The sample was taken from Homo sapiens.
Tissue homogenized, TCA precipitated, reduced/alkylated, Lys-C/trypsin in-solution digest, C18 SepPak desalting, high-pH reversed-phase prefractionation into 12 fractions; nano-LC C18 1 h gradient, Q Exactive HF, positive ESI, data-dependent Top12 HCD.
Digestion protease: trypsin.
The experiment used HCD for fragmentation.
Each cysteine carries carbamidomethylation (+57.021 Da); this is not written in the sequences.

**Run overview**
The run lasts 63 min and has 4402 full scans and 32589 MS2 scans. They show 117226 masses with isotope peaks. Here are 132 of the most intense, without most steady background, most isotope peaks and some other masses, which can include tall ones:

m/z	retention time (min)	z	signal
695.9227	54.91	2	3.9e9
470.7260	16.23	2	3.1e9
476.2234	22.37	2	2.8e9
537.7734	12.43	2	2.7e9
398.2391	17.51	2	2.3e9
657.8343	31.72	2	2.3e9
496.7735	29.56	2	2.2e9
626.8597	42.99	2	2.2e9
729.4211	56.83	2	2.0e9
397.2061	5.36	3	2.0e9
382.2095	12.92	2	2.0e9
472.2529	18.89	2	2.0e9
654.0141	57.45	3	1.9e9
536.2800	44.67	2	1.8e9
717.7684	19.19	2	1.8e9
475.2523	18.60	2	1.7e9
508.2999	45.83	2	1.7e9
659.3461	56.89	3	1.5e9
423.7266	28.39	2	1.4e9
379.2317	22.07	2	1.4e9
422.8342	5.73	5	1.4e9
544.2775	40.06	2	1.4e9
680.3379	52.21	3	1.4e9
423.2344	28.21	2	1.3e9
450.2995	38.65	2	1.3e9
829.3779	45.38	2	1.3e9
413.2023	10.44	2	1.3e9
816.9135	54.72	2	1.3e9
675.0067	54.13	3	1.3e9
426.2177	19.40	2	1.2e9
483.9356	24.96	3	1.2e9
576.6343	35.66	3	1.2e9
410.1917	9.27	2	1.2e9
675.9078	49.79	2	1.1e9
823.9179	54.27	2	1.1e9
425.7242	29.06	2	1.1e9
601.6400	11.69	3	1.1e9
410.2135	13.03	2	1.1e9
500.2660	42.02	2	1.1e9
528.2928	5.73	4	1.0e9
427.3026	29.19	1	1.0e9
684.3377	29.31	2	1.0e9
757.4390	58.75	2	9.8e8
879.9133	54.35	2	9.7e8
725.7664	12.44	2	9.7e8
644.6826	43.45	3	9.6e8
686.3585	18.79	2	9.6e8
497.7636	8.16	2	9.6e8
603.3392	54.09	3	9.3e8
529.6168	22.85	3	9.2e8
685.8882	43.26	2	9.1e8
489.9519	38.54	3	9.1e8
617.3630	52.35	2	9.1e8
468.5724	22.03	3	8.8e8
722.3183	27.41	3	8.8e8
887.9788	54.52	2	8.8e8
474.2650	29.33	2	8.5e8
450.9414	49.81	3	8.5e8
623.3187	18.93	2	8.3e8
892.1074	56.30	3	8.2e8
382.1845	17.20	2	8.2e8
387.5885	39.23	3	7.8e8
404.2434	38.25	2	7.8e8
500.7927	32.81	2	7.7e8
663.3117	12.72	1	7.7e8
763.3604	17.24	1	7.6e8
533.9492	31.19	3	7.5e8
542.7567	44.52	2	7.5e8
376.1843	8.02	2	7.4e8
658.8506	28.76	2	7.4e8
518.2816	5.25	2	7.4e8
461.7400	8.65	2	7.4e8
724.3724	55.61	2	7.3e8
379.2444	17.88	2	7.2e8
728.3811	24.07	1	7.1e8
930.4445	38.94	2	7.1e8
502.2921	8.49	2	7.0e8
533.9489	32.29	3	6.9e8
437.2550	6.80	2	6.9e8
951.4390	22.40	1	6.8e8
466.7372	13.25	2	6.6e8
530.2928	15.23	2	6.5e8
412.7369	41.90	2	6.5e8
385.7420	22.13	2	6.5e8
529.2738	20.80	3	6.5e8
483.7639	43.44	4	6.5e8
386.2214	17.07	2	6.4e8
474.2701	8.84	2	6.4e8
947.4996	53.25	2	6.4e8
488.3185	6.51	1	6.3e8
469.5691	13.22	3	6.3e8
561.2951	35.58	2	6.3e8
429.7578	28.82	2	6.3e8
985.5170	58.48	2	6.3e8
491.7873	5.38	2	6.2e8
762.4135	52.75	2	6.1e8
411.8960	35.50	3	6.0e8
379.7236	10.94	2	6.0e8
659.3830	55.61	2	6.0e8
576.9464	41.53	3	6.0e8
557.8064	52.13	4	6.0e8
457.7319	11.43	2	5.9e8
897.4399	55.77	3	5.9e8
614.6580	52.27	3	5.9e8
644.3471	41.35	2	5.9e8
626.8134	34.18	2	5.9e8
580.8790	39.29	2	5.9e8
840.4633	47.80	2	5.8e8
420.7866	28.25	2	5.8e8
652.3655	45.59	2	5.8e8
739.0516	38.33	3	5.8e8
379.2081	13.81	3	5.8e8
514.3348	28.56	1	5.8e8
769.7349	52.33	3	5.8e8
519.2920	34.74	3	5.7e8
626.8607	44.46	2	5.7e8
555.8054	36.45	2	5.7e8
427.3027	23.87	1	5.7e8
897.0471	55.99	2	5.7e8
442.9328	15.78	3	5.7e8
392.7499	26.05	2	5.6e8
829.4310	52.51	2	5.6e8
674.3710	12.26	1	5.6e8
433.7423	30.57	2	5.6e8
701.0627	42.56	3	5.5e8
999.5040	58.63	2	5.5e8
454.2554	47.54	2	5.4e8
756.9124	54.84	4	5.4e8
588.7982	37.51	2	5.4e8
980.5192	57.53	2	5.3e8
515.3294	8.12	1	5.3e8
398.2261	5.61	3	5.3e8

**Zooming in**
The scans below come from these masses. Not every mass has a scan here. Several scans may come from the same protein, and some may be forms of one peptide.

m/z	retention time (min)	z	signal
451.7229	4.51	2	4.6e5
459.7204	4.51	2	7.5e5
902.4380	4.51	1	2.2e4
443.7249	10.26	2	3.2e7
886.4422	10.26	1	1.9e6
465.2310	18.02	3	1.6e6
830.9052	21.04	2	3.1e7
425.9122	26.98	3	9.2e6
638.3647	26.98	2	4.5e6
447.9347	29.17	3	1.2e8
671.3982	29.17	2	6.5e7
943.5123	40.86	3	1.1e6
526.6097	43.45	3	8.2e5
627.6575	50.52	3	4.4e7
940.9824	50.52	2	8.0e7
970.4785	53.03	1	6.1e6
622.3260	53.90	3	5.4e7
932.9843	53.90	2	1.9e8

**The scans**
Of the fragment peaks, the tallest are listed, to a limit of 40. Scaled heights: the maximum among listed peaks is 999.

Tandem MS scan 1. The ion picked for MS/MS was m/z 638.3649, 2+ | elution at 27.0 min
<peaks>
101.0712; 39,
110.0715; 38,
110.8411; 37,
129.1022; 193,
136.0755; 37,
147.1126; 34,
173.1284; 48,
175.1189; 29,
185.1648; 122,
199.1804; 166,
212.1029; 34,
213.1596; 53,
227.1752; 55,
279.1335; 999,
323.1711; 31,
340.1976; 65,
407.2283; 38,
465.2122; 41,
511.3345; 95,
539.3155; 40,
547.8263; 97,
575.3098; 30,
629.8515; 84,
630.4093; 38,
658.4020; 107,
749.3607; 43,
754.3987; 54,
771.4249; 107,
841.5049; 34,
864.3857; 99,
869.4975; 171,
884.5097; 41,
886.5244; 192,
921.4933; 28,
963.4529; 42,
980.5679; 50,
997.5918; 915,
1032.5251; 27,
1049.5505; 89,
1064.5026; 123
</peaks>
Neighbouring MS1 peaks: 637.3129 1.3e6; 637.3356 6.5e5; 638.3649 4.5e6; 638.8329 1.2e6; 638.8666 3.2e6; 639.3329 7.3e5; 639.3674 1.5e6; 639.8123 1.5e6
Peak labels: {"279.1335": "y2+ +PY", "407.2283": "y3+ +K", "921.4933": "y7+", "1049.5505": "y8+ +Q", "227.1752": "b2+ +LL", "511.3345": "b4+ +QR", "658.4020": "b5+ +F", "869.4975": "b7+ +PN", "997.5918": "b8+ +K", "547.8263": "b9++ +P", "1032.5251": "y8-NH3+", "980.5679": "b8-NH3+", "539.3155": "b9-NH3++", "199.1804": "a2+", "630.4093": "a5+", "841.5049": "a7+", "629.8515": "parent-NH3++", "212.1029": "int. PN", "340.1976": "int. PNK", "101.0712": "immonium Q", "136.0755": "immonium Y"}
Shortlist:
* LLQRFPNKPY - 0.99
From: Small ribosomal subunit protein mS37 (CHCHD1, Q96BP2)

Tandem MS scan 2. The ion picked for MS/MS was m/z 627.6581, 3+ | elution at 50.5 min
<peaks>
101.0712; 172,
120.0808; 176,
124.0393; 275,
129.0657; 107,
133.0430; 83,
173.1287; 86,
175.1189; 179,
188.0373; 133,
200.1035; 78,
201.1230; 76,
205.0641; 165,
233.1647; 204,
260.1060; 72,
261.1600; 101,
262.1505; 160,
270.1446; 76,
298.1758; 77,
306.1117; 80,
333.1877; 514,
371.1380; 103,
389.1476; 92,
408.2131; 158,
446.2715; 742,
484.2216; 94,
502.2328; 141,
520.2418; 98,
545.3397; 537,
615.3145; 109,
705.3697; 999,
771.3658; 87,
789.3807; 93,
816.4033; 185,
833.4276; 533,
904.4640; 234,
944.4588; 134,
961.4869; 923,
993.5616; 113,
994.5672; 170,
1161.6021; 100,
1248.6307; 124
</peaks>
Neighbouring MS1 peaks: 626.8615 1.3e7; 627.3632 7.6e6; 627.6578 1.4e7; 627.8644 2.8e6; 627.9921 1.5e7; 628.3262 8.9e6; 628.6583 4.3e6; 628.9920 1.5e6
Peak labels: {"175.1189": "y1+ +R", "262.1505": "y2+ +S", "333.1877": "y3+ +A", "446.2715": "y4+ +I", "545.3397": "y5+ +V", "705.3697": "y6+ +C", "833.4276": "y7+ +Q", "904.4640": "y8+ +A", "961.4869": "y9+ +G", "1161.6021": "y11+ +SL", "1248.6307": "y12+ +S", "205.0641": "b2+ +GM(+15.99)", "306.1117": "b3+ +T", "520.2418": "b5+ +TL", "816.4033": "y7-NH3+", "408.2131": "y7-H2O++", "944.4588": "y9-NH3+", "389.1476": "b4-H2O+", "502.2328": "b5-H2O+", "615.3145": "b6-H2O+", "789.3807": "b8-H2O+", "129.0657": "int. GA", "173.1287": "int. LS-CO", "200.1035": "int. AQ", "201.1230": "int. LS", "260.1060": "int. CV", "101.0712": "immonium Q", "133.0430": "immonium C(cam)"}
Shortlist:
* GM(+15.99)TTLLSSLGAQCVIASR - 0.99
From: 2,4-dienoyl-CoA reductase [(3E)-enoyl-CoA-producing], mitochondrial (DECR1, Q16698)

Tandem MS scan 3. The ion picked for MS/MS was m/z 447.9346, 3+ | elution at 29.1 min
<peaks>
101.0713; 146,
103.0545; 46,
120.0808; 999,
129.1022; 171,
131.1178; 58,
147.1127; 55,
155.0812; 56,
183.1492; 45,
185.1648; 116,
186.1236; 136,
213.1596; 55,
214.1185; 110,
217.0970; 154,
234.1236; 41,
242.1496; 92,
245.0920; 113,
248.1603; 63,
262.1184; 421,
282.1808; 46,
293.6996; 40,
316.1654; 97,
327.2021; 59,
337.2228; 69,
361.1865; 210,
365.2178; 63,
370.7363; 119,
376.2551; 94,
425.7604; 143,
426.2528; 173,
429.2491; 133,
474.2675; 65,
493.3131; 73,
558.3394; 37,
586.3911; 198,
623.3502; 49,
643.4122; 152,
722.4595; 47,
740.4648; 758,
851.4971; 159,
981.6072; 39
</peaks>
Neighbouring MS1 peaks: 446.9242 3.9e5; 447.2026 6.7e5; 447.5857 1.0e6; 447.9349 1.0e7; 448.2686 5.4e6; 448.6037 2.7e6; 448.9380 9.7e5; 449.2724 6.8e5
Peak labels: {"147.1127": "y1+ +K", "248.1603": "y2+ +T", "376.2551": "y3+ +K", "586.3911": "y5+ +PI", "293.6996": "y5++", "643.4122": "y6+ +G", "740.4648": "y7+ +P", "370.7363": "y7++", "981.6072": "y9+ +IQ", "262.1184": "b2+ +FN", "361.1865": "b3+ +V", "474.2675": "b4+ +I", "129.1022": "y1-H2O+", "722.4595": "y7-H2O+", "851.4971": "y8-NH3+", "425.7604": "y8-H2O++", "426.2528": "y8-NH3++", "245.0920": "b2-NH3+", "234.1236": "a2+", "155.0812": "int. PG", "185.1648": "int. VI-CO", "186.1236": "int. NV-CO", "213.1596": "int. VI", "214.1185": "int. NV", "242.1496": "int. IQ", "327.2021": "int. NVI", "365.2178": "int. PGPI", "493.3131": "int. PGPIK", "101.0713": "immonium Q", "120.0808": "immonium F"}
Shortlist:
* FNVIQPGPIKTK - 0.99
From: 2,4-dienoyl-CoA reductase [(3E)-enoyl-CoA-producing], mitochondrial (DECR1, Q16698)

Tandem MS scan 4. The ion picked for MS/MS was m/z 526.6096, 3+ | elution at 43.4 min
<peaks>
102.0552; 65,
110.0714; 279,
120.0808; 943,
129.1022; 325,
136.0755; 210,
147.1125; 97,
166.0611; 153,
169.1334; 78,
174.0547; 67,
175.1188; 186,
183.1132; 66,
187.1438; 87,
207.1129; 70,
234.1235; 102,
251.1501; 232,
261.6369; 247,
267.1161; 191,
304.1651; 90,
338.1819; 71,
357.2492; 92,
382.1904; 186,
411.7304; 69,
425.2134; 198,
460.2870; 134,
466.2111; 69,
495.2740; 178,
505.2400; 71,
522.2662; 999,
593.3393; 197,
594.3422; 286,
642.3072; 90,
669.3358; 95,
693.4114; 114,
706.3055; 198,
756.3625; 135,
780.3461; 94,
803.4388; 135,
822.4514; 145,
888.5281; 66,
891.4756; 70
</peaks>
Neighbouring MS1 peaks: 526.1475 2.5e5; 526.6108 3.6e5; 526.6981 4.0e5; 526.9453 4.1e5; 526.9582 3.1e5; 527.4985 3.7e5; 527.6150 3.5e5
Peak labels: {"175.1188": "y1+ +R", "338.1819": "y2+ +Y", "425.2134": "y3+ +S", "522.2662": "y4+ +P", "261.6369": "y4++", "669.3358": "y5+ +F", "756.3625": "y6+ +S", "382.1904": "b3+ +LMH", "495.2740": "b4+ +L", "594.3422": "b5+ +V", "693.4114": "b6+ +V", "822.4514": "b7+ +E", "411.7304": "b7++", "505.2400": "y4-NH3+", "891.4756": "b8-H2O+", "251.1501": "int. HL", "102.0552": "immonium E", "110.0714": "immonium H", "120.0808": "immonium F", "136.0755": "immonium Y"}
Shortlist:
* LMHLVVESFPSYR - 0.95
From: Queuosine 5'-phosphate N-glycosylase/hydrolase (QNG1, Q5T6V5)

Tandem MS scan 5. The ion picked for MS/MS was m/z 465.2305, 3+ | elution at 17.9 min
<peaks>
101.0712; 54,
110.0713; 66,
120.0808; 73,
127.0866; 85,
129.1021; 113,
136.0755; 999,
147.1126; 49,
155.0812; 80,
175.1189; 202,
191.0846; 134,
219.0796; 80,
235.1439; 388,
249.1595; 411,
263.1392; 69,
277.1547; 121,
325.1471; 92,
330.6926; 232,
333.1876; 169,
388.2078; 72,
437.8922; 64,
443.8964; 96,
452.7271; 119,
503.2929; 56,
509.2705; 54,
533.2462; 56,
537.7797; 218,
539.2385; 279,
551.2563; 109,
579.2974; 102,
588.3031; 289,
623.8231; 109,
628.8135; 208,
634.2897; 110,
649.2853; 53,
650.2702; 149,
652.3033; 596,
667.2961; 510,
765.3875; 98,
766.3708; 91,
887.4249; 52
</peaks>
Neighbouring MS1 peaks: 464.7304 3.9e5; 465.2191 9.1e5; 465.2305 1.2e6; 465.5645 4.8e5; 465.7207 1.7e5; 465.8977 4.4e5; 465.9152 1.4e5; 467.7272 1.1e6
Peak labels: {"175.1189": "y1+ +R", "330.6926": "y5++", "388.2078": "y6++ +D", "452.7271": "y7++ +E", "509.2705": "y8++ +I", "537.7797": "y9++ +G", "588.3031": "y10++ +T", "623.8231": "y11++ +A", "219.0796": "b2+ +M(+15.99)A", "887.4249": "y7-NH3+", "579.2974": "y10-H2O++", "155.0812": "b2-CH4SO+", "191.0846": "a2+", "443.8964": "parent-CH4SO+++"}
Shortlist:
* M(+15.99)ATGIEDSELRR - 0.99
From: Cullin-4A (CUL4A, Q13619)

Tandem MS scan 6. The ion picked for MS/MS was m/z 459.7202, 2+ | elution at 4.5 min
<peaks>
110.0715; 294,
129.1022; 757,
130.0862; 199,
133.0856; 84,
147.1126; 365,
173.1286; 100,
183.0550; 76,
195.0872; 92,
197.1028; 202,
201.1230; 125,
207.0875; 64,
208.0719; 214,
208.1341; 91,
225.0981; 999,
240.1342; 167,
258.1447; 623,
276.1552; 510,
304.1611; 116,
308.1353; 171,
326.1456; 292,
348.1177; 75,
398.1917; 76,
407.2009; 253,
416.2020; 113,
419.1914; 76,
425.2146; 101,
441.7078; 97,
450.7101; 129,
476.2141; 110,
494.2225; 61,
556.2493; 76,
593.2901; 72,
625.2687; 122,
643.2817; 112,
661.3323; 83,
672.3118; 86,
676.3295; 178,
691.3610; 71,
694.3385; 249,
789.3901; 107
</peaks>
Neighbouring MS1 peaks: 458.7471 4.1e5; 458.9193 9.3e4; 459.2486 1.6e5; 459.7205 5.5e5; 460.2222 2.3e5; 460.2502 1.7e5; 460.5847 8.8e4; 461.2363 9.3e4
Peak labels: {"147.1126": "y1+ +K", "276.1552": "y2+ +E", "494.2225": "y3+ +W(+31.99)", "593.2901": "y4+ +V", "694.3385": "y5+ +T", "416.2020": "y6++ +H", "225.0981": "b2+ +SH", "326.1456": "b3+ +T", "425.2146": "b4+ +V", "643.2817": "b5+ +W(+31.99)", "129.1022": "y1-H2O+", "130.0862": "y1-NH3+", "258.1447": "y2-H2O+", "476.2141": "y3-H2O+", "676.3295": "y5-H2O+", "207.0875": "b2-H2O+", "308.1353": "b3-H2O+", "407.2009": "b4-H2O+", "625.2687": "b5-H2O+", "197.1028": "a2+", "450.7101": "parent-H2O++", "173.1286": "int. TV-CO", "201.1230": "int. TV", "348.1177": "int. W(+31.99)E", "419.1914": "int. TVW(+31.99)", "556.2493": "int. HTVW(+31.99)", "110.0715": "immonium H"}
Shortlist:
* SHTVW(+31.99)EK - 0.90
From: Myomesin-1 (MYOM1, P52179)

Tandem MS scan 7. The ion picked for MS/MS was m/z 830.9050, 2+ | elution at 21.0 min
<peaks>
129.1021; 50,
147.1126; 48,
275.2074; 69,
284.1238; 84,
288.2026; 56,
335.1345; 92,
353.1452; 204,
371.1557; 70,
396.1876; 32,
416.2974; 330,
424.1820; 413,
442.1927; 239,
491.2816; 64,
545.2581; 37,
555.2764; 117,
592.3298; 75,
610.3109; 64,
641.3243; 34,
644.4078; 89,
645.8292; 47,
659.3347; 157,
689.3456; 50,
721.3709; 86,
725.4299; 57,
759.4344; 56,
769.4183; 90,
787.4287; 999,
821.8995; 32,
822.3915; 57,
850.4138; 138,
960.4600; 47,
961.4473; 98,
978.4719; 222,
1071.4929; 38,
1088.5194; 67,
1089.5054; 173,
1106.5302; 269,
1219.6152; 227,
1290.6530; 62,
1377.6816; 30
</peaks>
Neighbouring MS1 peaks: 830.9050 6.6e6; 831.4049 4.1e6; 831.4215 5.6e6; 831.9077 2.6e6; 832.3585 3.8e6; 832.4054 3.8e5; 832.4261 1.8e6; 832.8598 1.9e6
Peak labels: {"147.1126": "y1+ +K", "275.2074": "y2+ +K", "491.2816": "y4+ +SE", "592.3298": "y5+ +T", "721.3709": "y6+ +E", "850.4138": "y7+ +E", "978.4719": "y8+ +Q", "1106.5302": "y9+ +Q", "1219.6152": "y10+ +L", "610.3109": "y10++", "1290.6530": "y11+ +A", "645.8292": "y11++", "1377.6816": "y12+ +S", "689.3456": "y12++", "284.1238": "b3+ +(-17.03)-QAT", "371.1557": "b4+ +S", "442.1927": "b5+ +A", "555.2764": "b6+ +L", "129.1021": "y1-H2O+", "960.4600": "y8-H2O+", "961.4473": "y8-NH3+", "1088.5194": "y9-H2O+", "1089.5054": "y9-NH3+", "545.2581": "y9-NH3++", "353.1452": "b4-H2O+", "424.1820": "b5-H2O+", "821.8995": "parent-H2O++", "822.3915": "parent-NH3++"}
Shortlist:
* (-17.03)-QATSALQQEETSEKK - 0.99
From: Myomesin-1 (MYOM1, P52179)

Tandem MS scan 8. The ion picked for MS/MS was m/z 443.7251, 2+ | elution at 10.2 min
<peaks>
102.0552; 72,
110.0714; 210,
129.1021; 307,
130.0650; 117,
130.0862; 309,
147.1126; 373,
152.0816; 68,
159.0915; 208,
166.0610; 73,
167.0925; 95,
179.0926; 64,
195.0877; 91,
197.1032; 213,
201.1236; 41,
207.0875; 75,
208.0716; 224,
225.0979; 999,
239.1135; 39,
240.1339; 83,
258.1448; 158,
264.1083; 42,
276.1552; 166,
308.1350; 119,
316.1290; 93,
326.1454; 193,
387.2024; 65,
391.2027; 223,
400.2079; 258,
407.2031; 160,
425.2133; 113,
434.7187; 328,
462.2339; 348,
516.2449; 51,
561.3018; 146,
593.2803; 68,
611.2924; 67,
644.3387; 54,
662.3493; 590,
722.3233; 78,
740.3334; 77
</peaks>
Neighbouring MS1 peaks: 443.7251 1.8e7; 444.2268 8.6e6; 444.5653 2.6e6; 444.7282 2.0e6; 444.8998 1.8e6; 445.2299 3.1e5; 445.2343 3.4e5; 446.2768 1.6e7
Relative to scan 6, this peptide measures about 31.99 Da lighter. Shared peaks include scan 6's b2+, b3+, b4+, y1+ and y2+. Shifted by that mass, divided by the ion's charge: that scan's b5+ to 611.2924, y3+ to 462.2339, y4+ to 561.3018, y5+ to 662.3493, y6++ to 400.2079.
Peak labels: {"147.1126": "y1+ +K", "276.1552": "y2+ +E", "462.2339": "y3+ +W", "561.3018": "y4+ +V", "662.3493": "y5+ +T", "400.2079": "y6++ +H", "225.0979": "b2+ +SH", "326.1454": "b3+ +T", "425.2133": "b4+ +V", "611.2924": "b5+ +W", "740.3334": "b6+ +E", "129.1021": "y1-H2O+", "130.0862": "y1-NH3+", "258.1448": "y2-H2O+", "644.3387": "y5-H2O+", "391.2027": "y6-H2O++", "207.0875": "b2-H2O+", "308.1350": "b3-H2O+", "407.2031": "b4-H2O+", "593.2803": "b5-H2O+", "722.3233": "b6-H2O+", "197.1032": "a2+", "434.7187": "parent-H2O++", "201.1236": "int. TV", "239.1135": "int. HT", "316.1290": "int. WE", "387.2024": "int. TVW", "516.2449": "int. TVWE", "102.0552": "immonium E", "110.0714": "immonium H", "159.0915": "immonium W"}
Shortlist:
* SHTVWEK - 0.99
From: Myomesin-1 (MYOM1, P52179)

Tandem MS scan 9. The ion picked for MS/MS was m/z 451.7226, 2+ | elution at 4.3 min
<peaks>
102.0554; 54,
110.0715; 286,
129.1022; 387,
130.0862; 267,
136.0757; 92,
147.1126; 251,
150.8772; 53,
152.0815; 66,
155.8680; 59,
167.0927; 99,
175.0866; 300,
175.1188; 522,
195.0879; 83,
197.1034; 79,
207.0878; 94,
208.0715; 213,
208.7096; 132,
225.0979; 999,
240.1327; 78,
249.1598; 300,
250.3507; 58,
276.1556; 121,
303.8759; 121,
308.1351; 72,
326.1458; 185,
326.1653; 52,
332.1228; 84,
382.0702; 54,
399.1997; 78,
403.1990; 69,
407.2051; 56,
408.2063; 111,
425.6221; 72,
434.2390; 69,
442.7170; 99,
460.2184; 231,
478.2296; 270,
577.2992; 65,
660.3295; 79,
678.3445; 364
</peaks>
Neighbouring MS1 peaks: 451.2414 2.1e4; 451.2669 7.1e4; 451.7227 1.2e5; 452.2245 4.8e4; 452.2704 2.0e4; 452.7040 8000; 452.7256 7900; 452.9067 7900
Against scan 8, this peptide measures about 16.00 Da heavier. Recurring here: scan 8's b2+, b3+, y1+ and y2+. Shifted by that mass, divided by the ion's charge: scan 8's y3+ to 478.2296, y4+ to 577.2992, y5+ to 678.3445, y6++ to 408.2063.
Peak labels: {"147.1126": "y1+ +K", "276.1556": "y2+ +E", "478.2296": "y3+ +W(+15.99)", "577.2992": "y4+ +V", "678.3445": "y5+ +T", "408.2063": "y6++ +H", "225.0979": "b2+ +SH", "326.1458": "b3+ +T", "129.1022": "y1-H2O+", "130.0862": "y1-NH3+", "460.2184": "y3-H2O+", "660.3295": "y5-H2O+", "399.1997": "y6-H2O++", "207.0878": "b2-H2O+", "308.1351": "b3-H2O+", "407.2051": "b4-H2O+", "197.1034": "a2+", "442.7170": "parent-H2O++", "332.1228": "int. W(+15.99)E", "403.1990": "int. TVW(+15.99)", "102.0554": "immonium E", "110.0715": "immonium H"}
Shortlist:
* SHTVW(+15.99)EK - 0.90
From: Myomesin-1 (MYOM1, P52179)

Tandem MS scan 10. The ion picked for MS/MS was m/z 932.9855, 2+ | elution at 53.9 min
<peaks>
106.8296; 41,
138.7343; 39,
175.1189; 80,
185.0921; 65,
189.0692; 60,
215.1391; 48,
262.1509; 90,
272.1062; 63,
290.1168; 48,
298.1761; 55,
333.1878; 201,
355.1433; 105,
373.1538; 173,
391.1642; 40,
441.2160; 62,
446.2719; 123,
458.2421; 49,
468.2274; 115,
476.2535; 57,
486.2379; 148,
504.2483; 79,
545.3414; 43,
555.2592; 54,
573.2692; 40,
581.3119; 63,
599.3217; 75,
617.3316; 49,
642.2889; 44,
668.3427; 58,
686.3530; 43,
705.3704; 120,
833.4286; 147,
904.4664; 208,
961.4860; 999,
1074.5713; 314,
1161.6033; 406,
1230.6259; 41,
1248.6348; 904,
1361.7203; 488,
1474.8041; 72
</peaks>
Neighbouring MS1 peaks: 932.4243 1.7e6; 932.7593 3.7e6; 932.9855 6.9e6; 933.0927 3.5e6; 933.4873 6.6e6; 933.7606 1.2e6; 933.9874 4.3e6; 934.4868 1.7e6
Compared with scan 2, the neutral mass is about 16.00 Da lighter. Recurring here: that scan's y2+, y3+, y4+, y5+, y6+, y7+, y11+ and y12+. Moved by the same mass: scan 2's b2+ to 189.0692, b3+ to 290.1168, b5+ to 504.2483.
Peak labels: {"175.1189": "y1+ +R", "262.1509": "y2+ +S", "333.1878": "y3+ +A", "446.2719": "y4+ +I", "545.3414": "y5+ +V", "705.3704": "y6+ +C", "833.4286": "y7+ +Q", "1074.5713": "y10+ +LGA", "1161.6033": "y11+ +S", "1248.6348": "y12+ +S", "1361.7203": "y13+ +L", "1474.8041": "y14+ +L", "189.0692": "b2+ +GM", "290.1168": "b3+ +T", "391.1642": "b4+ +T", "504.2483": "b5+ +L", "617.3316": "b6+ +L", "1230.6259": "y12-H2O+", "272.1062": "b3-H2O+", "373.1538": "b4-H2O+", "486.2379": "b5-H2O+", "599.3217": "b6-H2O+", "686.3530": "b7-H2O+", "476.2535": "a5+", "215.1391": "int. TL"}
Shortlist:
* GMTTLLSSLGAQCVIASR - 0.99
From: 2,4-dienoyl-CoA reductase [(3E)-enoyl-CoA-producing], mitochondrial (DECR1, Q16698)

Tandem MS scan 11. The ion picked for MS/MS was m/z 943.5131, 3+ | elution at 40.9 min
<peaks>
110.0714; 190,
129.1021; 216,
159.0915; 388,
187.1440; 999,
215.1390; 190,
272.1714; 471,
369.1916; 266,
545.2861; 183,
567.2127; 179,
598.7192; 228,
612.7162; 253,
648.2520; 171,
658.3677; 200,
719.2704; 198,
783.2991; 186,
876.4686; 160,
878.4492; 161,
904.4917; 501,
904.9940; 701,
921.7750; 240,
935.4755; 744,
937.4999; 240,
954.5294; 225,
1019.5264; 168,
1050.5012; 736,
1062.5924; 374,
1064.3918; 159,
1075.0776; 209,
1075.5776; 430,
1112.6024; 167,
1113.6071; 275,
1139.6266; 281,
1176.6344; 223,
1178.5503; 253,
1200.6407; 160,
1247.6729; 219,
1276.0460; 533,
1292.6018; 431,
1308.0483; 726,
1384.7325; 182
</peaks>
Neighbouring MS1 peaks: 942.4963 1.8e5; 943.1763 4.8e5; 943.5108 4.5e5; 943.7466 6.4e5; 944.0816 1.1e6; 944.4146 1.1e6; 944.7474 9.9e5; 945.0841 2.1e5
Peak labels: {"1062.5924": "y9+", "1176.6344": "y10+ +N", "1247.6729": "y11+ +A", "1384.7325": "y12+ +H", "904.4917": "y16++", "1075.0776": "y19++ +NQV", "1019.5264": "b8+", "369.1916": "b3-H2O+", "110.0714": "immonium H", "159.0915": "immonium W", "904.9940": "y16++ M+1", "1075.5776": "y19++ M+1"}
Shortlist:
* VTWYKNQVPINVHANPGKYIIESR with an M+2 precursor - 0.85
From: Myomesin-1 (MYOM1, P52179)

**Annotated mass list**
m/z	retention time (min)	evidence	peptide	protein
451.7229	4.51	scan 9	SHTVW(+15.99)EK	MYOM1
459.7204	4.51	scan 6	SHTVW(+31.99)EK	MYOM1
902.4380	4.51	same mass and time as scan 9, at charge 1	SHTVW(+15.99)EK	MYOM1
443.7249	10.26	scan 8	SHTVWEK	MYOM1
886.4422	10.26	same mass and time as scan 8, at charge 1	SHTVWEK	MYOM1
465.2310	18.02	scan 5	M(+15.99)ATGIEDSELRR	CUL4A
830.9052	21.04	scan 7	(-17.03)-QATSALQQEETSEKK	MYOM1
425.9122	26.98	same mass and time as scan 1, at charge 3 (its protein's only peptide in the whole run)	LLQRFPNKPY	CHCHD1 (rests on one peptide)
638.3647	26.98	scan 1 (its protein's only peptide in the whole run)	LLQRFPNKPY	CHCHD1 (rests on one peptide)
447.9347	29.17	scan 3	FNVIQPGPIKTK	DECR1
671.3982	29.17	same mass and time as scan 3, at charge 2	FNVIQPGPIKTK	DECR1
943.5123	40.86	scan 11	VTWYKNQVPINVHANPGKYIIESR with an M+2 precursor	MYOM1
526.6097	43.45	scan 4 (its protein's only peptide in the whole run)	LMHLVVESFPSYR	QNG1 (rests on one peptide)
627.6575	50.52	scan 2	GM(+15.99)TTLLSSLGAQCVIASR	DECR1
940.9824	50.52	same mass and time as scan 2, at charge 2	GM(+15.99)TTLLSSLGAQCVIASR	DECR1
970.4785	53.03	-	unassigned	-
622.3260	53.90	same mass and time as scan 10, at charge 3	GMTTLLSSLGAQCVIASR	DECR1
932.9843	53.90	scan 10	GMTTLLSSLGAQCVIASR	DECR1

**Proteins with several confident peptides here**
- Scans 2, 3 and 10: 2 peptides of 2,4-dienoyl-CoA reductase [(3E)-enoyl-CoA-producing], mitochondrial (DECR1, Q16698). These scans cover residues 74-91 and 235-246 of its 335 residues.
- Scans 6, 7, 8, 9 and 11: 3 peptides of Myomesin-1 (MYOM1, P52179). These scans cover residues 225-239, 285-291 and 308-331 of its 1685 residues.